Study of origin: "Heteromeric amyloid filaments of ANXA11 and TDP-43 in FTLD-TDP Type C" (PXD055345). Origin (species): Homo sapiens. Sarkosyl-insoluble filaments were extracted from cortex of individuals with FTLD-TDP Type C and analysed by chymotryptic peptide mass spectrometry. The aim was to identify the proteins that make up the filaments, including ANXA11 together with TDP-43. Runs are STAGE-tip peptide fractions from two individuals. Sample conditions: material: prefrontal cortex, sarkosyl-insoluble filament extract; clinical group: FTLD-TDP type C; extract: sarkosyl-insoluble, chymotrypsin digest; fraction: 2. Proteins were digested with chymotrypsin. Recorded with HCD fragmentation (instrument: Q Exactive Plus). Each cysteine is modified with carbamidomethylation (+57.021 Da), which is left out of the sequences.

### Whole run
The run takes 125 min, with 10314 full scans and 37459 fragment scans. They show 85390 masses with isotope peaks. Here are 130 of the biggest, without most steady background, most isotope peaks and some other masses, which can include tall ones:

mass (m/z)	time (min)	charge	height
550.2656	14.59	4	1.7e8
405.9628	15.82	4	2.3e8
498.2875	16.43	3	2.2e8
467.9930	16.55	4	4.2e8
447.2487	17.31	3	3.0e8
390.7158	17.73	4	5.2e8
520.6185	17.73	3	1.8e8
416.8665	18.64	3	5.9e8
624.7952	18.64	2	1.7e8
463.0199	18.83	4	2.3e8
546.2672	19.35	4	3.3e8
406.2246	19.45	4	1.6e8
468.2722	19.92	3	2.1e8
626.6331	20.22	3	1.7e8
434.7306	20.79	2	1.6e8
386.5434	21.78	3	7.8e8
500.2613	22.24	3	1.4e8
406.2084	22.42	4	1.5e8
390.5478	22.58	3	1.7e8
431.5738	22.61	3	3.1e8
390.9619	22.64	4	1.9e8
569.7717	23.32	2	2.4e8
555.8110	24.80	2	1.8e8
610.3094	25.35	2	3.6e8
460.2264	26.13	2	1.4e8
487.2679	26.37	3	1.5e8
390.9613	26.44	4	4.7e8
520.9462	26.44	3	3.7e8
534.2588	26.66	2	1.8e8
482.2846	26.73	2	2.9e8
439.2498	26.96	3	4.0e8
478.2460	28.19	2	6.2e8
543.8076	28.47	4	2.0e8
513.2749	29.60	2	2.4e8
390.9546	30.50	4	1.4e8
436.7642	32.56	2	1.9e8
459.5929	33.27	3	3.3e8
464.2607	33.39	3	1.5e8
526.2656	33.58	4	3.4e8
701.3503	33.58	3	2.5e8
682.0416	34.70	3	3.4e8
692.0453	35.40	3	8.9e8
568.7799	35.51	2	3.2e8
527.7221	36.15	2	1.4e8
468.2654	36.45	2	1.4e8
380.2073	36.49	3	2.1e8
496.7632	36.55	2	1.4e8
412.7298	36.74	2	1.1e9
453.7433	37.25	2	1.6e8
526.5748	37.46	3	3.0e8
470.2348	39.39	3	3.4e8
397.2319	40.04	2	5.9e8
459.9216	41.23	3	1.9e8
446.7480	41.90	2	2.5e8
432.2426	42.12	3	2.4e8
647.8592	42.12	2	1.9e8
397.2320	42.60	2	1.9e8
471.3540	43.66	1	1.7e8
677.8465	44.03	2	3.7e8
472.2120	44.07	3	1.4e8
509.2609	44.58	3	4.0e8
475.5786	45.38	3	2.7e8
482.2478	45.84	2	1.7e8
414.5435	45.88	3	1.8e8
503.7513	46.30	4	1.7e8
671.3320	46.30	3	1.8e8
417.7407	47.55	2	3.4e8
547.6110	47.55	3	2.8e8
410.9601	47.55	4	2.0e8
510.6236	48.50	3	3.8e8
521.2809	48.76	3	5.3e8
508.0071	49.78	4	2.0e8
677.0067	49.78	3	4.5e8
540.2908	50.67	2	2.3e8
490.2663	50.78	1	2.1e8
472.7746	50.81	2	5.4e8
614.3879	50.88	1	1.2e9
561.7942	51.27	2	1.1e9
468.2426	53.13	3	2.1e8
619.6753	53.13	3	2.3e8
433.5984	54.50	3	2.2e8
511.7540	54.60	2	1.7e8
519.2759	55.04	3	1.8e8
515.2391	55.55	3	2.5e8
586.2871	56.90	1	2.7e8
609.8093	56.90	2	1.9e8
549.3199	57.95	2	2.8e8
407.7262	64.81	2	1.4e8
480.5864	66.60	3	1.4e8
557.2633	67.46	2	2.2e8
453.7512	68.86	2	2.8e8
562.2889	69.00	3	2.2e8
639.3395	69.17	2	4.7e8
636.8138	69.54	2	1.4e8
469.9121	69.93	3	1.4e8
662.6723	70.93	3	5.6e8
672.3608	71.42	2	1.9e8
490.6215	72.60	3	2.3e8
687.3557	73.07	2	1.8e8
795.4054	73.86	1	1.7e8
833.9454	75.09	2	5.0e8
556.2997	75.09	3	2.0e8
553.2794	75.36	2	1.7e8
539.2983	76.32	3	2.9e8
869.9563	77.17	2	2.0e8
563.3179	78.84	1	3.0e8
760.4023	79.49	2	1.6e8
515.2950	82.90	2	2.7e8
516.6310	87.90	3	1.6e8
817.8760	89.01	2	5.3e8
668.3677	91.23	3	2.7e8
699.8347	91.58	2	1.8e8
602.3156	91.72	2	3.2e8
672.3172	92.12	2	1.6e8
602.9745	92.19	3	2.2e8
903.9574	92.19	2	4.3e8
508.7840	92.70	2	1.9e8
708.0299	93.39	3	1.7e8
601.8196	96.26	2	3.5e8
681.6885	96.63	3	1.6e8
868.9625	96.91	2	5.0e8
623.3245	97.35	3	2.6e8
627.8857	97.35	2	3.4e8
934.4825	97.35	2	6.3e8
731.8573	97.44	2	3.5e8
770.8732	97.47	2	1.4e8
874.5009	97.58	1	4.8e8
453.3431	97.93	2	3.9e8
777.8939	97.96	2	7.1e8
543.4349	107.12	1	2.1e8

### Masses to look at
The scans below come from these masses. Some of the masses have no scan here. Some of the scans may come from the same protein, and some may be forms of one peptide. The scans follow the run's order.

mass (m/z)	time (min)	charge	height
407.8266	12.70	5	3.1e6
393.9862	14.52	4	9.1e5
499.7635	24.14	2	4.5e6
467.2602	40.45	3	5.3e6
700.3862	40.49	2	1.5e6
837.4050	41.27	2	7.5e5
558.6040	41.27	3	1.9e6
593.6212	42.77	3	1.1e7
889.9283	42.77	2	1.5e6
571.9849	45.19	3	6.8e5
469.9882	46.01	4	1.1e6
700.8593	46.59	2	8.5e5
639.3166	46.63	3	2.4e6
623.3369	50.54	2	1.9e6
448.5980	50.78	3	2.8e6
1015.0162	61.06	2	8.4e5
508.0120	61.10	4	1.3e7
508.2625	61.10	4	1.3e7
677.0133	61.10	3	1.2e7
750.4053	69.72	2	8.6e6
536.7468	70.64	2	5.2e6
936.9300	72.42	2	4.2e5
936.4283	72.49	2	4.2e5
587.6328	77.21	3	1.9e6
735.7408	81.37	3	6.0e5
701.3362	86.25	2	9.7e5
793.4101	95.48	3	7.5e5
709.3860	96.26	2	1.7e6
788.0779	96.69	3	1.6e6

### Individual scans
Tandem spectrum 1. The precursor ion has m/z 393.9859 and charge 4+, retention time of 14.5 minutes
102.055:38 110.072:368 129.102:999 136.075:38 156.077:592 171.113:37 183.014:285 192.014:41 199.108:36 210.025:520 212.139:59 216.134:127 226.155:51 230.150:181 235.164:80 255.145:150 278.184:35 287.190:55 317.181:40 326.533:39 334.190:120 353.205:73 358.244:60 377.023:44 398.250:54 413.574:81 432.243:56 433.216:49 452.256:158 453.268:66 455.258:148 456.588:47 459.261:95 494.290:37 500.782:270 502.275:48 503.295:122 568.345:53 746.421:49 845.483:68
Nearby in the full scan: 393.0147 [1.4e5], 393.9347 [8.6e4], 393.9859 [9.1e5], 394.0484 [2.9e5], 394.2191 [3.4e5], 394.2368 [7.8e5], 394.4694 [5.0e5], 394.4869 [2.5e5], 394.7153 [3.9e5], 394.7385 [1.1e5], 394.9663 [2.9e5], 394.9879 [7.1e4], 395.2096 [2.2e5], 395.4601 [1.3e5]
Plausible peptides:
1. SKTKKPPTHITVVH, probability 0.99
Source protein: Carnitine O-acetyltransferase (CRAT, P43155)
Peaks accounted for: 156.077: y1 | 255.145: y2 | 455.258: y4 | 568.345: y5 | 353.205: y6++ | 452.256: y8++ | 500.782: y9++ | 334.190: y9+++ | 453.268: y12+++ | 216.134: b2 | 317.181: b3 | 287.190: b5++ | 503.295: b9++ | 199.108: b2-NH3 | 278.184: b5-H2O++ | 494.290: b9-H2O++ | 212.139: int KT-H2O | 226.155: int KP | 230.150: int KT | 358.244: int KTK | 433.216: int PPTH | 110.072: H immonium

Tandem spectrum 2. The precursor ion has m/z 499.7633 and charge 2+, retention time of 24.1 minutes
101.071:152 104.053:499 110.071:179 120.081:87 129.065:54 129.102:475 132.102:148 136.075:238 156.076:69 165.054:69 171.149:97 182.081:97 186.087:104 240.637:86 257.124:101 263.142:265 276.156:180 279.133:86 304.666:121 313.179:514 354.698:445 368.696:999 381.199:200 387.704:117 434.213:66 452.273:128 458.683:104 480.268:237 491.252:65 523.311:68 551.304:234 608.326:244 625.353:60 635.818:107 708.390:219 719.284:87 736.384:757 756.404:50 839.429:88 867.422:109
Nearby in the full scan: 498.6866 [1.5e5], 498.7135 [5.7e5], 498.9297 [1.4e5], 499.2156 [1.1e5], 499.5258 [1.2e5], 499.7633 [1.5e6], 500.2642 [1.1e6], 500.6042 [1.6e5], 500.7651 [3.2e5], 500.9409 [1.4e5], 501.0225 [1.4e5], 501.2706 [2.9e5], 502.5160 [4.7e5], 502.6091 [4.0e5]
Plausible peptides:
1. RSHVAGQML, probability 0.99
Source protein: Carnitine O-acetyltransferase (CRAT, P43155)
Peaks accounted for: 132.102: y1 | 263.142: y2 | 381.199: b3 | 480.268: b4 | 240.637: b4++ | 551.304: b5 | 276.156: b5++ | 608.326: b6 | 304.666: b6++ | 736.384: b7 | 368.696: b7++ | 867.422: b8 | 434.213: b8++ | 452.273: a4 | 523.311: a5 | 708.390: a7 | 839.429: a8 | 491.252: precursor-NH3++ | 129.065: int AG | 186.087: int GQ | 257.124: int AGQ | 101.071: Q immonium | 104.053: M immonium | 110.071: H immonium

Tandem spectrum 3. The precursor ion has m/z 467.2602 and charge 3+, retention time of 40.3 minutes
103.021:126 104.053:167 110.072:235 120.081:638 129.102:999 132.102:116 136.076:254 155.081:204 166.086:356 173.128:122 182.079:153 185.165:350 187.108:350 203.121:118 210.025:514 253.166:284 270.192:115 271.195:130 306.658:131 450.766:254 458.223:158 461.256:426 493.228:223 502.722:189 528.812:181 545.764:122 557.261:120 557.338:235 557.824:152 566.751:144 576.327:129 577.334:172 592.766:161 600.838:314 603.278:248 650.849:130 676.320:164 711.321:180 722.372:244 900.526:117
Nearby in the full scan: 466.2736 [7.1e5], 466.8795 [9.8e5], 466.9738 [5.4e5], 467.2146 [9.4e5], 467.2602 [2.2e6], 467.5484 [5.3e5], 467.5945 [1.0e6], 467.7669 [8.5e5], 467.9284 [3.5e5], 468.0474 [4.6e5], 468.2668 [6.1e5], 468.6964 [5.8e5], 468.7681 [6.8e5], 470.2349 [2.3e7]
Plausible peptides:
1. QASGGVGERLQKGL, probability 0.90
Source protein: Carnitine O-acetyltransferase (CRAT, P43155)
Peaks accounted for: 132.102: y1 | 900.526: y8 | 450.766: y8++ | 528.812: y10++ | 600.838: y12++ | 461.256: precursor-H2O+++

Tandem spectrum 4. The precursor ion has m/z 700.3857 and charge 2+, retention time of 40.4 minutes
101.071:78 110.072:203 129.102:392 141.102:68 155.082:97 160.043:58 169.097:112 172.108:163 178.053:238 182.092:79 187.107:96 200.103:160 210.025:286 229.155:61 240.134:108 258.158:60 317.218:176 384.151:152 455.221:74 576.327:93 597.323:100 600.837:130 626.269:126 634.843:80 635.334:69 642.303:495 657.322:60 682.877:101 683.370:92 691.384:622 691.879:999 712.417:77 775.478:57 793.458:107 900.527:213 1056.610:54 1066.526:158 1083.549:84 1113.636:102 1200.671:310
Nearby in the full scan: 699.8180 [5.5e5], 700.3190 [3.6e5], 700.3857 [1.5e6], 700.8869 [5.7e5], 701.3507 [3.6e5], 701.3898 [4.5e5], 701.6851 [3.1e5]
Plausible peptides:
1. QASGGVGERLQKGL, probability 0.90
Source protein: Carnitine O-acetyltransferase (CRAT, P43155)
Peaks accounted for: 317.218: y3 | 900.527: y8 | 1056.610: y10 | 1113.636: y11 | 1200.671: y12 | 600.837: y12++ | 200.103: b2 | 1083.549: b11 | 634.843: b13++ | 182.092: b2-H2O | 384.151: b5-NH3 | 1066.526: b11-NH3 | 597.323: b12-H2O++ | 101.071: a1 | 172.108: a2 | 691.384: precursor-H2O++ | 691.879: precursor-NH3++

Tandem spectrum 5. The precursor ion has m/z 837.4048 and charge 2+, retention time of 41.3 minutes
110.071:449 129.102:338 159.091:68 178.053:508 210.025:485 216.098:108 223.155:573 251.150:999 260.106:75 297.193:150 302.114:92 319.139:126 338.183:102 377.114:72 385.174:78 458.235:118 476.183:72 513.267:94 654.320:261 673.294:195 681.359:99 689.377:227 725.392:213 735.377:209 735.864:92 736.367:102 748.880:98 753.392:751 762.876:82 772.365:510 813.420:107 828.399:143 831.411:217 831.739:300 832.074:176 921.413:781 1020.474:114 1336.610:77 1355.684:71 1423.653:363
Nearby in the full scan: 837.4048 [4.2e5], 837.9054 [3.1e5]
Plausible peptides:
1. HLSTSQVPAKTDCVM, probability 0.90
Source protein: Carnitine O-acetyltransferase (CRAT, P43155)
Peaks accounted for: 921.413: y8 | 1020.474: y9 | 1336.610: y12 | 1423.653: y13 | 251.150: b2 | 338.183: b3 | 654.320: b6 | 753.392: b7 | 762.876: b14++ | 735.377: b7-H2O | 736.367: b7-NH3 | 223.155: a2 | 725.392: a7 | 828.399: precursor-H2O++ | 216.098: int SQ | 260.106: int CV | 297.193: int PAK | 377.114: int TDC | 476.183: int TDCV | 513.267: int PAKTD | 673.294: int PAKTDC | 110.071: H immonium

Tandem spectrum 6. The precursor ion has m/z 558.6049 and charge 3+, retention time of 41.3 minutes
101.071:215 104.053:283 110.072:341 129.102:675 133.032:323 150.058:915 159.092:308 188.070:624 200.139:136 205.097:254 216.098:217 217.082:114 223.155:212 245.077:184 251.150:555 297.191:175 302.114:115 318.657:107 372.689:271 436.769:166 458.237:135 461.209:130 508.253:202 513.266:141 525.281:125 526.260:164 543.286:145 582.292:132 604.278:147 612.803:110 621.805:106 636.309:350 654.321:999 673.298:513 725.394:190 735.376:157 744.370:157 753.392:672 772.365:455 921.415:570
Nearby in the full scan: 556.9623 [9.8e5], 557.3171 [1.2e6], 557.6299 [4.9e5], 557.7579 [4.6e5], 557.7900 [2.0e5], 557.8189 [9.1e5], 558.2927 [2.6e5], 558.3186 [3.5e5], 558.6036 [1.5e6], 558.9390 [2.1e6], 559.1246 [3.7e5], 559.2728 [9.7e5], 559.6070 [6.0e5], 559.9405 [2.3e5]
The same neutral mass as scan 5, in a different charge state and at about the same time. Shared peaks include scan 5's b2, b6, b7 and y8.
Plausible peptides:
1. HLSTSQVPAKTDCVM, probability 0.90
Source protein: Carnitine O-acetyltransferase (CRAT, P43155)
Peaks accounted for: 150.058: y1 | 921.415: y8 | 461.209: y8++ | 251.150: b2 | 526.260: b5 | 654.321: b6 | 753.392: b7 | 508.253: b5-H2O | 636.309: b6-H2O | 318.657: b6-H2O++ | 735.376: b7-H2O | 223.155: a2 | 725.394: a7 | 200.139: int AK | 216.098: int SQ | 217.082: int TD | 297.191: int PAK | 513.266: int PAKTD | 673.298: int PAKTDC | 101.071: Q immonium | 104.053: M immonium | 110.072: H immonium

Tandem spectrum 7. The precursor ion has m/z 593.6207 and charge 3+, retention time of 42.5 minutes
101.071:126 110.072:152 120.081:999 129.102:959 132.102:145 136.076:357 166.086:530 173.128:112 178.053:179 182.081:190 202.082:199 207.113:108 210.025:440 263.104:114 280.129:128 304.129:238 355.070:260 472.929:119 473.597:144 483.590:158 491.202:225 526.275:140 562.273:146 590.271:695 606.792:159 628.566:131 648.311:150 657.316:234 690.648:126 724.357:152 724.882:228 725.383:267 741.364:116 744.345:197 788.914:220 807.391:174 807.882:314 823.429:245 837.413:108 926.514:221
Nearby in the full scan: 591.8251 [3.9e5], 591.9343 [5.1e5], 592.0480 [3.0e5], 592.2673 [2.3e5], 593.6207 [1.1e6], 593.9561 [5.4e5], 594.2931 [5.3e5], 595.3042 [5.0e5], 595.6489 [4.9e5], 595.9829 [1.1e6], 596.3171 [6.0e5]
Plausible peptides:
1. SSCRVPGPKQDTVSNF, probability 0.90
Source protein: Carnitine O-acetyltransferase (CRAT, P43155)
Peaks accounted for: 166.086: y1 | 280.129: y2 | 491.202: b4 | 590.271: b5 | 744.345: b7 | 606.792: b11++ | 657.316: b12++ | 807.391: b15++ | 263.104: y2-NH3 | 837.413: y15-H2O++ | 648.311: b12-H2O++ | 741.364: b14-H2O++ | 562.273: a5 | 101.071: Q immonium | 120.081: F immonium

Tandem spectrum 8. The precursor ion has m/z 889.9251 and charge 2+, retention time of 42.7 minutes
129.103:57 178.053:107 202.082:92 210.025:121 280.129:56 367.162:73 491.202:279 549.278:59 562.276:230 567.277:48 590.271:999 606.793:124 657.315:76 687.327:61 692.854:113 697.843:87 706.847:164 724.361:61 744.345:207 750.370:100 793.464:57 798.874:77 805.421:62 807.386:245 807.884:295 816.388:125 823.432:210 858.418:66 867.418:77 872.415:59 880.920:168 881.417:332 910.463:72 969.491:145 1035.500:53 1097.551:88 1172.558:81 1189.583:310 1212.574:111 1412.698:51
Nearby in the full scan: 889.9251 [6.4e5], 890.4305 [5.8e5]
Same neutral mass as scan 7, at another charge and at about the same time. The peaks in common include scan 7's b4, b5, b7, b11++, b12++, b15++ and y2.
Plausible peptides:
1. SSCRVPGPKQDTVSNF, probability 0.99
Source protein: Carnitine O-acetyltransferase (CRAT, P43155)
Peaks accounted for: 280.129: y2 | 367.162: y3 | 567.277: y5 | 1035.500: y9 | 1189.583: y11 | 491.202: b4 | 590.271: b5 | 687.327: b6 | 744.345: b7 | 969.491: b9 | 1097.551: b10 | 549.278: b10++ | 1212.574: b11 | 606.793: b11++ | 657.315: b12++ | 1412.698: b13 | 706.847: b13++ | 750.370: b14++ | 807.386: b15++ | 1172.558: y11-NH3 | 697.843: b13-H2O++ | 798.874: b15-NH3++ | 562.276: a5 | 880.920: precursor-H2O++ | 881.417: precursor-NH3++ | 202.082: int SN | 807.884: b15++ M+1

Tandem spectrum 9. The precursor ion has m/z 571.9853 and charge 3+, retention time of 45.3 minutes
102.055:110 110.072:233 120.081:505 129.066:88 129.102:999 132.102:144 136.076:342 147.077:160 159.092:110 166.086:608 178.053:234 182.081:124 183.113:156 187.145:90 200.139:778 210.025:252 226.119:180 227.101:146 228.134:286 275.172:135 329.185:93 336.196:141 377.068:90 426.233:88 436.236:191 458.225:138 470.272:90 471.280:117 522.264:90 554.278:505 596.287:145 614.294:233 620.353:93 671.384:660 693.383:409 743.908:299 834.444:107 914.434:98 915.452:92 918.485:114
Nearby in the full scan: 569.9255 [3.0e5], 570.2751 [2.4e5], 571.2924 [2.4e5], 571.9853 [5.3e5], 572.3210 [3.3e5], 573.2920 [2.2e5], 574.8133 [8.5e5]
Plausible peptides:
1. NITPEIKSDIEKAKQ, probability 0.90
Source protein: Carnitine O-acetyltransferase (CRAT, P43155)
Peaks accounted for: 147.077: y1 | 275.172: y2 | 918.485: y8 | 693.383: y12++ | 743.908: y13++ | 228.134: b2 | 329.185: b3 | 426.233: b4 | 129.066: y1-H2O | 200.139: a2 | 102.055: E immonium

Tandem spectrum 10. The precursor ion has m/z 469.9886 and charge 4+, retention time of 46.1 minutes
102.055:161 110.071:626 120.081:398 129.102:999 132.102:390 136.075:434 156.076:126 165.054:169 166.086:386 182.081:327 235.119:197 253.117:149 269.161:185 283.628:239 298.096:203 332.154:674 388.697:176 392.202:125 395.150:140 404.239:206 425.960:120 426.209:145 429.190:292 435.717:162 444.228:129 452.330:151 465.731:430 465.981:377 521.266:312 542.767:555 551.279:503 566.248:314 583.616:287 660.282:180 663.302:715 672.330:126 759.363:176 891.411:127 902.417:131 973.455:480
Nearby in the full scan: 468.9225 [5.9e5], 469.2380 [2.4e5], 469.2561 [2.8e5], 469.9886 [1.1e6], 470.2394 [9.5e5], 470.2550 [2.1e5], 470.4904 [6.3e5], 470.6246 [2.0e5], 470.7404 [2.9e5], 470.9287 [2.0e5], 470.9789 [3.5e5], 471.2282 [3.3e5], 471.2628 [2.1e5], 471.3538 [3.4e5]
Plausible peptides:
1. KASREVESVDLPHCHL, probability 0.99
Source protein: Serum paraoxonase/arylesterase 2 (PON2, Q15165)
Peaks accounted for: 132.102: y1 | 269.161: y2 | 429.190: y3 | 566.248: y4 | 283.628: y4++ | 663.302: y5 | 332.154: y5++ | 388.697: y6++ | 891.411: y7 | 583.616: y15+++ | 444.228: b8++ | 551.279: b10++ | 392.202: b7-NH3++ | 435.717: b8-NH3++ | 542.767: b10-NH3++ | 465.731: precursor-NH3++++ | 235.119: int PH | 298.096: int HC | 395.150: int PHC | 102.055: E immonium | 110.071: H immonium | 465.981: precursor-NH3++++ M+1

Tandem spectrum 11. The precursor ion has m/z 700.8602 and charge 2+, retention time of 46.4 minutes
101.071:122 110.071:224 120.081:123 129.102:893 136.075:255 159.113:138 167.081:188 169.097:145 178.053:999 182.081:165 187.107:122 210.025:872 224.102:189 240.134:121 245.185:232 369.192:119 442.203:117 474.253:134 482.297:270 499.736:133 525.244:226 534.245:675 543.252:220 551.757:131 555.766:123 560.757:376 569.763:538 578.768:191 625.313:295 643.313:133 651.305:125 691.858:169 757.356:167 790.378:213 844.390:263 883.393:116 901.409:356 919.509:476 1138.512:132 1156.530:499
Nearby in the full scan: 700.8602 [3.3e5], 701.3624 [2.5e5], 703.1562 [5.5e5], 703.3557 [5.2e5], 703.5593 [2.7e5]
Plausible peptides:
1. KAGGGAGGSGGSGPSAIL, probability 0.90
Source protein: Voltage-dependent calcium channel gamma-8 subunit (CACNG8, Q8WXS5)
Peaks accounted for: 245.185: y2 | 643.313: b9 | 757.356: b11 | 844.390: b12 | 901.409: b13 | 499.736: b14++ | 543.252: b15++ | 1156.530: b16 | 578.768: b16++ | 482.297: y5-H2O | 240.134: b3-NH3 | 883.393: b13-H2O | 442.203: b13-H2O++ | 534.245: b15-H2O++ | 1138.512: b16-H2O | 569.763: b16-H2O++ | 691.858: precursor-H2O++

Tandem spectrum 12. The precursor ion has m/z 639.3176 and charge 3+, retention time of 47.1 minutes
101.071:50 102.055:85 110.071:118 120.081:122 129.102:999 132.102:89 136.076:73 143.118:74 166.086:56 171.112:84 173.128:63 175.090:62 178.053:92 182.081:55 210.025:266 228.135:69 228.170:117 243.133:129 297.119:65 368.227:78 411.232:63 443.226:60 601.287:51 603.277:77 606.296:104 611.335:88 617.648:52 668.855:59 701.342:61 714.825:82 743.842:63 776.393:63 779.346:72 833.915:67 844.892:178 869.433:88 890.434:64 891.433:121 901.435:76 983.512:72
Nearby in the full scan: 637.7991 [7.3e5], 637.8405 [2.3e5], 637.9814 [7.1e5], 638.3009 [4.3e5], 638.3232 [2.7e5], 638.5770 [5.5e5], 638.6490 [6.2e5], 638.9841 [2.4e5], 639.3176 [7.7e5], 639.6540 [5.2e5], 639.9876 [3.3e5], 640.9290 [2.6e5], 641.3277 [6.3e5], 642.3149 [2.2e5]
Plausible peptides:
1. VKAMDDSSVTEHQKVEL, probability 0.90
Source protein: Carnitine O-acetyltransferase (CRAT, P43155)
Peaks accounted for: 132.102: y1 | 983.512: y8 | 844.892: y15++ | 606.296: y16+++ | 228.170: b2 | 714.825: b13++ | 243.133: y2-H2O | 101.071: Q immonium | 102.055: E immonium | 110.071: H immonium

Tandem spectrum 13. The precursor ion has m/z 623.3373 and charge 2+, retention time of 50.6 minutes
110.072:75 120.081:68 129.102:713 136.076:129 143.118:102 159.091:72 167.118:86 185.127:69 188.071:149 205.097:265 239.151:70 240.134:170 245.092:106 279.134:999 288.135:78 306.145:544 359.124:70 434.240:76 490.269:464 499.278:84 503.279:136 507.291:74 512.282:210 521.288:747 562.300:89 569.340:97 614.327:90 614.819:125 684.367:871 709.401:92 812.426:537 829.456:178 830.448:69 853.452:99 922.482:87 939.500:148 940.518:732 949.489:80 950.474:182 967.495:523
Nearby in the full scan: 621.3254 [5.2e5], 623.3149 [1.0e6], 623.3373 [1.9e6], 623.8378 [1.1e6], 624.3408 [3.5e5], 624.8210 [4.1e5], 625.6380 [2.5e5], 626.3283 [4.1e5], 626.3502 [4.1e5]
Plausible peptides:
1. GIRELDQKTW, probability 0.90
Source protein: Protein CEBPZOS (CEBPZOS, A8MTT3)
Peaks accounted for: 205.097: y1 | 306.145: y2 | 434.240: y3 | 562.300: y4 | 569.340: b5 | 684.367: b6 | 812.426: b7 | 940.518: b8 | 521.288: b9++ | 288.135: y2-H2O | 512.282: b9-H2O++ | 143.118: a2 | 614.327: precursor-H2O++ | 614.819: precursor-NH3++ | 159.091: W immonium

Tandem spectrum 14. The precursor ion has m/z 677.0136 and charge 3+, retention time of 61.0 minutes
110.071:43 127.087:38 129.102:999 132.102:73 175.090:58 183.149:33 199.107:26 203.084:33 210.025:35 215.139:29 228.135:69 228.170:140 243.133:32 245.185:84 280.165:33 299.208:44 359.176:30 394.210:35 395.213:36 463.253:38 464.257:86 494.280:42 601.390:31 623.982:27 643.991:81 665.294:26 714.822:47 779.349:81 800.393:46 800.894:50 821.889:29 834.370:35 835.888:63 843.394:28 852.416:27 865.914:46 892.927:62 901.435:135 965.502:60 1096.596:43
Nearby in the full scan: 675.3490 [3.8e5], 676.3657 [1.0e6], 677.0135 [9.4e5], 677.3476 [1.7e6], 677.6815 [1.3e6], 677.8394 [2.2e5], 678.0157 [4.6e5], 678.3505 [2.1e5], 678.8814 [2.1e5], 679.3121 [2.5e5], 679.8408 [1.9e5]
Relative to scan 12, this peptide measures about 113.09 Da heavier. Recurring here: that scan's b2, b13++ and y1. Moved by the same mass, divided by the ion's charge: that scan's y8 to 1096.596 (y9 here), y15++ to 901.435 (y16++ here), y16+++ to 643.991 (y17+++ here).
Plausible peptides:
1. VKAMDDSSVTEHQKVELL, probability 0.90
Source protein: Carnitine O-acetyltransferase (CRAT, P43155)
Peaks accounted for: 132.102: y1 | 245.185: y2 | 601.390: y5 | 1096.596: y9 | 800.393: y14++ | 865.914: y15++ | 901.435: y16++ | 643.991: y17+++ | 228.170: b2 | 299.208: b3 | 834.370: b8 | 714.822: b13++ | 892.927: b16++ | 110.071: H immonium | 800.894: y14++ M+1

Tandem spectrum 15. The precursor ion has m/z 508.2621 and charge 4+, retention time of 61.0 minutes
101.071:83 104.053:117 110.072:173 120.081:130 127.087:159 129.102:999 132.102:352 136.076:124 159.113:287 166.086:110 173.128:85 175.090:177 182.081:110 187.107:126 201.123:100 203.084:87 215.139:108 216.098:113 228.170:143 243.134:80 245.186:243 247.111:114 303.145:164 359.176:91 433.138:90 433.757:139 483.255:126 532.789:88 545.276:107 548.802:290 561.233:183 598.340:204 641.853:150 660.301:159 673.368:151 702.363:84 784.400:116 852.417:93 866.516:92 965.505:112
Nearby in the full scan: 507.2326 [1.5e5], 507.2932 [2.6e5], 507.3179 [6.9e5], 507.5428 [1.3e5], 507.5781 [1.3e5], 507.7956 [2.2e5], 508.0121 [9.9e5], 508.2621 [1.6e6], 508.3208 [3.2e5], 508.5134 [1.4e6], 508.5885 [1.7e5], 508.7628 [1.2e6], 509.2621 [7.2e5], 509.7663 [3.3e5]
Plausible peptides:
1. VKAMDDSSVTEHQKVELL isolated at M+1, probability 0.99
Source protein: Carnitine O-acetyltransferase (CRAT, P43155)
Peaks accounted for: 132.102: y1 | 245.186: y2 | 866.516: y7 | 433.757: y7++ | 548.802: y9++ | 598.340: y10++ | 641.853: y11++ | 228.170: b2 | 545.276: b5 | 660.301: b6 | 433.138: int AMDD | 101.071: Q immonium | 104.053: M immonium | 110.072: H immonium

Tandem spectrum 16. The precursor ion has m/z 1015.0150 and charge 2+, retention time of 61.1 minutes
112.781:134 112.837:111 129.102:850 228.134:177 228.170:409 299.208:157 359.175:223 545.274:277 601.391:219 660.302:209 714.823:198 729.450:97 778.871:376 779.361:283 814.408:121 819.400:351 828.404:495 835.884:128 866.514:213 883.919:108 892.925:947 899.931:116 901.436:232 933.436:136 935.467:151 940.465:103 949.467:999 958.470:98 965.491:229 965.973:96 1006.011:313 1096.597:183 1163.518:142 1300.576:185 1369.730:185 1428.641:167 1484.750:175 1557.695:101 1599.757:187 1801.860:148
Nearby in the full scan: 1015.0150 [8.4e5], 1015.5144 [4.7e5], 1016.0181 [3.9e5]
Same neutral mass as scan 14, in a different charge state and at about the same time. Recurring here: scan 14's b2, b3, b13++, b16++, y5, y9 and y16++.
Plausible peptides:
1. VKAMDDSSVTEHQKVELL, probability 0.99
Source protein: Carnitine O-acetyltransferase (CRAT, P43155)
Peaks accounted for: 601.391: y5 | 729.450: y6 | 866.514: y7 | 1096.597: y9 | 1369.730: y12 | 1484.750: y13 | 1801.860: y16 | 901.436: y16++ | 228.170: b2 | 299.208: b3 | 545.274: b5 | 660.302: b6 | 933.436: b9 | 1163.518: b11 | 1300.576: b12 | 1428.641: b13 | 714.823: b13++ | 778.871: b14++ | 828.404: b15++ | 892.925: b16++ | 949.467: b17++ | 819.400: b15-H2O++ | 883.919: b16-H2O++ | 940.465: b17-H2O++ | 1006.011: precursor-H2O++

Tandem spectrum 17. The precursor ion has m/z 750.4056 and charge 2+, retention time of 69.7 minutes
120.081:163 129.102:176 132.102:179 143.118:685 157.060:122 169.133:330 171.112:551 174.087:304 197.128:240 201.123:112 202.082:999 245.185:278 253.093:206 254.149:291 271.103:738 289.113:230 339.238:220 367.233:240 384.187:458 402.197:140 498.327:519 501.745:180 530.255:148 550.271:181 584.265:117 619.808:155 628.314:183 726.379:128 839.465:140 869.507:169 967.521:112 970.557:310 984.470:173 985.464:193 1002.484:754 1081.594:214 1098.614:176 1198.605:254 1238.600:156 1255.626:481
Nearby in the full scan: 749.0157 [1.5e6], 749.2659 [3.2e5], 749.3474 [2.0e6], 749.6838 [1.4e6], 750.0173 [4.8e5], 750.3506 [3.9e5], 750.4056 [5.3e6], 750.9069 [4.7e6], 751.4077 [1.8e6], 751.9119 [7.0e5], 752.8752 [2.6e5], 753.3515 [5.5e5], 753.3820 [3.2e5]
Plausible peptides:
1. NSSLQTNKEPVGIL, probability 0.99
Source protein: Carnitine O-acetyltransferase (CRAT, P43155)
Peaks accounted for: 132.102: y1 | 245.185: y2 | 498.327: y5 | 869.507: y8 | 970.557: y9 | 1098.614: y10 | 202.082: b2 | 289.113: b3 | 402.197: b4 | 530.255: b5 | 1002.484: b9 | 501.745: b9++ | 550.271: b10++ | 1198.605: b11 | 1255.626: b12 | 628.314: b12++ | 1081.594: y10-NH3 | 271.103: b3-H2O | 384.187: b4-H2O | 984.470: b9-H2O | 985.464: b9-NH3 | 1238.600: b12-NH3 | 619.808: b12-NH3++ | 174.087: a2 | 143.118: int GI-CO | 169.133: int PV-CO | 171.112: int GI | 197.128: int PV | 201.123: int SL | 254.149: int PVG | 367.233: int PVGI

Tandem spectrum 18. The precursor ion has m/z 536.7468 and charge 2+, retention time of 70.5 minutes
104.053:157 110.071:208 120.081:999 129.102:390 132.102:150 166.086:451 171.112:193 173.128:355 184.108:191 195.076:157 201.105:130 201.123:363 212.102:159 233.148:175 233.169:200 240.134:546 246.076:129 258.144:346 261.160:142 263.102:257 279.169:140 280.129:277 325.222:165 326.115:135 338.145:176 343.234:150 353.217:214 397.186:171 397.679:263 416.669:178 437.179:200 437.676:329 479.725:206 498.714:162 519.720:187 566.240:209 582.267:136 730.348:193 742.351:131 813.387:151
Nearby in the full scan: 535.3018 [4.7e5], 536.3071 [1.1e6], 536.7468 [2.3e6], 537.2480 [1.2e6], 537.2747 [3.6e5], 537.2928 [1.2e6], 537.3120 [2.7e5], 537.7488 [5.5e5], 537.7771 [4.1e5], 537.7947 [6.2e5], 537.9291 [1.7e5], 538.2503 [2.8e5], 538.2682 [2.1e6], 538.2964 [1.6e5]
Plausible peptides:
1. NPMEAHINF, probability 0.99
Source protein: Carnitine O-acetyltransferase (CRAT, P43155)
Peaks accounted for: 166.086: y1 | 280.129: y2 | 730.348: y6 | 479.725: y8++ | 212.102: b2 | 397.186: b7++ | 263.102: y2-NH3 | 195.076: b2-NH3 | 326.115: b3-NH3 | 184.108: a2 | 338.145: int EAH | 566.240: int PMEAH | 104.053: M immonium | 110.071: H immonium | 120.081: F immonium

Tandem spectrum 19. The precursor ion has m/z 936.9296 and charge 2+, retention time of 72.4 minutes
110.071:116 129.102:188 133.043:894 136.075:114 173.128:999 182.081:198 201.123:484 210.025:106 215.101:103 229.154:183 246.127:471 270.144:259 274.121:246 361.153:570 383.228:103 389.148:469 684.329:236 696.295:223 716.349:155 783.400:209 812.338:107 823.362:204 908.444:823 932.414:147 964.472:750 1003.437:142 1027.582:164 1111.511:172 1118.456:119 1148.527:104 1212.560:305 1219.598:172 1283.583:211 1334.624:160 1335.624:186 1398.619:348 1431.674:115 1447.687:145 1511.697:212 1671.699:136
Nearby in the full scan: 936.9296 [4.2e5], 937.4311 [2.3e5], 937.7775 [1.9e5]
Plausible peptides:
1. TVCLDATM(+15.99)PRVSEDVY isolated at M+1, probability 0.99
Source protein: Carnitine O-acetyltransferase (CRAT, P43155)
Peaks accounted for: 182.081: y1 | 964.472: y8 | 1111.511: y9 | 1212.560: y10 | 1283.583: y11 | 1398.619: y12 | 1511.697: y13 | 201.123: b2 | 361.153: b3 | 1219.598: y11-CH4SO | 1334.624: y12-CH4SO | 173.128: a2 | 389.148: int CLD | 684.329: int PRVSED | 133.043: C(cam) immonium | 136.075: Y immonium | 1335.624: y12-CH4SO M+1

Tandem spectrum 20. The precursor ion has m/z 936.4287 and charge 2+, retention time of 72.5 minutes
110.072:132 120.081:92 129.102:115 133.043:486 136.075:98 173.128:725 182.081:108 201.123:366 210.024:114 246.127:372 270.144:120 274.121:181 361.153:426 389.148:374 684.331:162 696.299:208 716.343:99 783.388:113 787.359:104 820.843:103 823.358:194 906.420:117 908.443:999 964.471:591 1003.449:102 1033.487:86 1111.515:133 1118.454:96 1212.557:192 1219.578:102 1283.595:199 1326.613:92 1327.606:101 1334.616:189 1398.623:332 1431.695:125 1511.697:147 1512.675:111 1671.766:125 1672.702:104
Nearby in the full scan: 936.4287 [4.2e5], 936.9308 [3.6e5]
Plausible peptides:
1. TVCLDATM(+15.99)PRVSEDVY, probability 0.99
Source protein: Carnitine O-acetyltransferase (CRAT, P43155)
Peaks accounted for: 182.081: y1 | 964.471: y8 | 1111.515: y9 | 1212.557: y10 | 1283.595: y11 | 1398.623: y12 | 1511.697: y13 | 201.123: b2 | 361.153: b3 | 1334.616: y12-CH4SO | 787.359: b14-H2O++ | 173.128: a2 | 246.127: int CL-CO | 274.121: int CL | 389.148: int CLD | 684.331: int PRVSED | 133.043: C(cam) immonium | 136.075: Y immonium

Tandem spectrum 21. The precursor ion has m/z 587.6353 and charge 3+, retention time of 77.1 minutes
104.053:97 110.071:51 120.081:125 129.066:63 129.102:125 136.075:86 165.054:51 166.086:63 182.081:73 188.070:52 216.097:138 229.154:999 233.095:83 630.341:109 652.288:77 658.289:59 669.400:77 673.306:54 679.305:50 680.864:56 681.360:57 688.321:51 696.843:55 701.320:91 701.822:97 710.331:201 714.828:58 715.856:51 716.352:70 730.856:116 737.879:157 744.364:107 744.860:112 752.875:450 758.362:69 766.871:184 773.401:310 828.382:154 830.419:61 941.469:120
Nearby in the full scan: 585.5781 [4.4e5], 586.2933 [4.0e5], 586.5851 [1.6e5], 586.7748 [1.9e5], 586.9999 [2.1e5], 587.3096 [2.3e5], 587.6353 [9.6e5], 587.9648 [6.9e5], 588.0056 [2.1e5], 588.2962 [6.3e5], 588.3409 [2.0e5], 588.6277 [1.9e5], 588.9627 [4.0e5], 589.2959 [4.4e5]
Plausible peptides: none found

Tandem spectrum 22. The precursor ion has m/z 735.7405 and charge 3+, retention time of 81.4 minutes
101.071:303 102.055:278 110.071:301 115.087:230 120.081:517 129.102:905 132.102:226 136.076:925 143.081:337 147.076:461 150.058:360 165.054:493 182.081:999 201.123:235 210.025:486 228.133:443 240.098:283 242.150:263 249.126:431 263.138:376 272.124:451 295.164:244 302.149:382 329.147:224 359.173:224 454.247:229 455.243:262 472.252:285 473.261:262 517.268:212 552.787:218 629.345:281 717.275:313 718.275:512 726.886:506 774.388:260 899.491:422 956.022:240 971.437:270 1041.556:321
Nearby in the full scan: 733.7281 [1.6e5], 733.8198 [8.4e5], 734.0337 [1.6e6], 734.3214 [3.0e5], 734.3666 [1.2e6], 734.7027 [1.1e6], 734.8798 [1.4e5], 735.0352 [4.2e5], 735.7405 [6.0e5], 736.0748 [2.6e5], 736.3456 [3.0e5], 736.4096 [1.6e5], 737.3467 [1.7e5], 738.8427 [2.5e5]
Plausible peptides:
1. AAEISSKSPVAVQSTKVNLLY, probability 0.90
Source protein: Delta(3,5)-Delta(2,4)-dienoyl-CoA isomerase, mitochondrial (ECH1, Q13011)
Peaks accounted for: 182.081: y1 | 295.164: y2 | 143.081: b2 | 272.124: b3 | 1041.556: b11 | 899.491: b18++ | 956.022: b19++ | 115.087: a2 | 101.071: Q immonium | 102.055: E immonium | 136.076: Y immonium

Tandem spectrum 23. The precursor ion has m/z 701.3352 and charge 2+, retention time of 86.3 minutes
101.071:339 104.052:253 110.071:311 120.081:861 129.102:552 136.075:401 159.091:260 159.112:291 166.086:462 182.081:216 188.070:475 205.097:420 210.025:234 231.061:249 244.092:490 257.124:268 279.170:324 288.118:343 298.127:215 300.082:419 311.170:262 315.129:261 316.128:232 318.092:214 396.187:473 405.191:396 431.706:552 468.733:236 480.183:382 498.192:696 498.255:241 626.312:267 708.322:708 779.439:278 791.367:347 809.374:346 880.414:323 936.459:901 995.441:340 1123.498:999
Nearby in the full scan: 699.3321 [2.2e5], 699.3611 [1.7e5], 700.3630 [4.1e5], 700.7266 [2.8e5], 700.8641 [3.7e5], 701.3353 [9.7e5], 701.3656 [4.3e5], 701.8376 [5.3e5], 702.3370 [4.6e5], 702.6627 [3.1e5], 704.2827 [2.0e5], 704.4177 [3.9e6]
Plausible peptides:
1. HSDGTPLTADQIF, probability 0.99
Source protein: Carnitine O-acetyltransferase (CRAT, P43155)
Peaks accounted for: 166.086: y1 | 279.170: y2 | 498.192: b5 | 298.127: b6++ | 708.322: b7 | 809.374: b8 | 405.191: b8++ | 880.414: b9 | 995.441: b10 | 1123.498: b11 | 480.183: b5-H2O | 791.367: b8-H2O | 396.187: b8-H2O++ | 431.706: b9-H2O++ | 244.092: int DQ | 288.118: int TAD | 315.129: int ADQ | 498.255: int PLTAD | 626.312: int PLTADQ | 101.071: Q immonium | 110.071: H immonium | 120.081: F immonium

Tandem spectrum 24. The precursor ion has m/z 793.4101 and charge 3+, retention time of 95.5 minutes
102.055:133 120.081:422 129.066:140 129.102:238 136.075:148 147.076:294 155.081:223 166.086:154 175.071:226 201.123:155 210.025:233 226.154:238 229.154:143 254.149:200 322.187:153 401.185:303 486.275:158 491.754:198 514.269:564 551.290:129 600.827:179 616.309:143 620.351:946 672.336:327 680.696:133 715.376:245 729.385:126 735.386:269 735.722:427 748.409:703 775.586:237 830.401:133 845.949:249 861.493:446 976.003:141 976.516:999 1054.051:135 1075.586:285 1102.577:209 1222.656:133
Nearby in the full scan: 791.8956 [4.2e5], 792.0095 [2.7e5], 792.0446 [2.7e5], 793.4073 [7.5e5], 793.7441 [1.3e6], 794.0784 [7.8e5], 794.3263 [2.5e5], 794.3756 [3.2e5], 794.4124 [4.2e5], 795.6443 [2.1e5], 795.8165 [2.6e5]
Plausible peptides:
1. SSPGVM(+15.99)LPKQDFVDLQGQLRF, probability 0.99
Source protein: Carnitine O-acetyltransferase (CRAT, P43155)
Peaks accounted for: 166.086: y1 | 322.187: y2 | 620.351: y5 | 748.409: y6 | 861.493: y7 | 976.516: y8 | 1075.586: y9 | 1222.656: y10 | 845.949: y14++ | 976.003: y16++ | 1054.051: y18++ | 1102.577: y19++ | 735.386: y19+++ | 175.071: b2 | 147.076: a2 | 155.081: int PG | 226.154: int PK | 254.149: int PGV | 401.185: int PGVM(+15.99) | 486.275: int M(+15.99)LPK | 514.269: int PGVM(+15.99)L | 616.309: int PKQDF | 715.376: int PKQDFV | 120.081: F immonium | 735.722: y19+++ M+1

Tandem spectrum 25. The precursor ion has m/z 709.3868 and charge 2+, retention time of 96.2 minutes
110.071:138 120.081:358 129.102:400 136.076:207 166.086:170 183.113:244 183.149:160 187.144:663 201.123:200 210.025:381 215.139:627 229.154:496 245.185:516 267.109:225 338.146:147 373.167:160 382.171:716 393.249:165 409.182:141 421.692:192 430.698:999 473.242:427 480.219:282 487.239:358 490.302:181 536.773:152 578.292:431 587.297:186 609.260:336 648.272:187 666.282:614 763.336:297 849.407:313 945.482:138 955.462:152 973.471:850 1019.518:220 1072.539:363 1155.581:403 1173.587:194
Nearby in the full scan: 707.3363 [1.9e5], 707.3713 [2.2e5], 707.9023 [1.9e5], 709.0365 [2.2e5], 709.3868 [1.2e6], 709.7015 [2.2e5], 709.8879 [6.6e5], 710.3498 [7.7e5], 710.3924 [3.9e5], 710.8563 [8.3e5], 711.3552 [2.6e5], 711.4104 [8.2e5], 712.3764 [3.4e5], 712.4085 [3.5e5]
Plausible peptides:
1. EHAAAEGPPIVTLL, probability 0.99
Source protein: Carnitine O-acetyltransferase (CRAT, P43155)
Peaks accounted for: 245.185: y2 | 267.109: b2 | 338.146: b3 | 409.182: b4 | 480.219: b5 | 609.260: b6 | 666.282: b7 | 763.336: b8 | 382.171: b8++ | 430.698: b9++ | 973.471: b10 | 487.239: b10++ | 1072.539: b11 | 536.773: b11++ | 1173.587: b12 | 587.297: b12++ | 648.272: b7-H2O | 373.167: b8-H2O++ | 421.692: b9-H2O++ | 955.462: b10-H2O | 1155.581: b12-H2O | 578.292: b12-H2O++ | 945.482: a10 | 183.113: int VT-H2O | 187.144: int TL-CO | 201.123: int VT | 215.139: int TL | 110.071: H immonium

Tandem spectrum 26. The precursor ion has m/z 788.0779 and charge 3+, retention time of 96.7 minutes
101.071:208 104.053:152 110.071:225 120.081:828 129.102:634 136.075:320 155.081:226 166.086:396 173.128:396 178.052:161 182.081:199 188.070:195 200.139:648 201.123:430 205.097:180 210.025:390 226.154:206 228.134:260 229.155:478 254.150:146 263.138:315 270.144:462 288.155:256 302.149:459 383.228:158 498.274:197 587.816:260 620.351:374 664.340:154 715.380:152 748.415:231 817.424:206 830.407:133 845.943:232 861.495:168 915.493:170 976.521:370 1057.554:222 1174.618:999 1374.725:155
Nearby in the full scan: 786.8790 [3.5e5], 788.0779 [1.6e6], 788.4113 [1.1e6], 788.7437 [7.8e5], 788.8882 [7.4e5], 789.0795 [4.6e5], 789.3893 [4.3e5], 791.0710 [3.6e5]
Against scan 24, the neutral mass is about 16.00 Da lighter. Recurring here: scan 24's y1, y5, y6, y7, y8 and y14++.
Plausible peptides:
1. SSPGVMLPKQDFVDLQGQLRF, probability 0.90
Source protein: Carnitine O-acetyltransferase (CRAT, P43155)
Peaks accounted for: 166.086: y1 | 620.351: y5 | 748.415: y6 | 861.495: y7 | 976.521: y8 | 845.943: y14++ | 254.150: int PGV | 498.274: int PGVML | 715.380: int PKQDFV | 101.071: Q immonium | 104.053: M immonium | 120.081: F immonium

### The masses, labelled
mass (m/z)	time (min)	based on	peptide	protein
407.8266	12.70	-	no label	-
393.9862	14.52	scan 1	SKTKKPPTHITVVH	CRAT
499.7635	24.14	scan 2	RSHVAGQML	CRAT
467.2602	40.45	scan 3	QASGGVGERLQKGL	CRAT
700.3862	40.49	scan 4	QASGGVGERLQKGL	CRAT
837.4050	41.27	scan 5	HLSTSQVPAKTDCVM	CRAT
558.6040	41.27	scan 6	HLSTSQVPAKTDCVM	CRAT
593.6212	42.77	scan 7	SSCRVPGPKQDTVSNF	CRAT
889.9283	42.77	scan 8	SSCRVPGPKQDTVSNF	CRAT
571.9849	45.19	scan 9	NITPEIKSDIEKAKQ	CRAT
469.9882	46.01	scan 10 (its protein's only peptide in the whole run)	KASREVESVDLPHCHL	PON2 (rests on one peptide)
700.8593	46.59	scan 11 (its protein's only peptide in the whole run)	KAGGGAGGSGGSGPSAIL	CACNG8 (rests on one peptide)
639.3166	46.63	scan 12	VKAMDDSSVTEHQKVEL	CRAT
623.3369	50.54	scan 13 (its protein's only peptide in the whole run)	GIRELDQKTW	CEBPZOS (rests on one peptide)
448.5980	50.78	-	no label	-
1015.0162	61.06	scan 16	VKAMDDSSVTEHQKVELL	CRAT
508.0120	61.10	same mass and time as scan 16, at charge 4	VKAMDDSSVTEHQKVELL	CRAT
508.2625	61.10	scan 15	VKAMDDSSVTEHQKVELL isolated at M+1	CRAT
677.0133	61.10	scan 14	VKAMDDSSVTEHQKVELL	CRAT
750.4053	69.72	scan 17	NSSLQTNKEPVGIL	CRAT
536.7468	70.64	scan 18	NPMEAHINF	CRAT
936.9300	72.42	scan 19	TVCLDATM(+15.99)PRVSEDVY isolated at M+1	CRAT
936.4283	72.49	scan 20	TVCLDATM(+15.99)PRVSEDVY	CRAT
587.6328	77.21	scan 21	no label	-
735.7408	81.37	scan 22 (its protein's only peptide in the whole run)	AAEISSKSPVAVQSTKVNLLY	ECH1 (rests on one peptide)
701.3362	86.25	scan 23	HSDGTPLTADQIF	CRAT
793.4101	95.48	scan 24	SSPGVM(+15.99)LPKQDFVDLQGQLRF	CRAT
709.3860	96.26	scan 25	EHAAAEGPPIVTLL	CRAT
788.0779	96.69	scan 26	SSPGVMLPKQDFVDLQGQLRF	CRAT

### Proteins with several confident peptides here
- Scans 1, 2, 3, 4, 5, 6, 7, 8, 9, 12, 14, 15, 16, 17, 18, 19, 20, 23, 24, 25 and 26: 14 peptides of Carnitine O-acetyltransferase (CRAT, P43155). These scans cover residues 74-87, 118-138, 178-207, 218-230, 238-251, 285-309, 342-355, 384-398, 479-496, 550-564 and 579-587 of its 626 residues.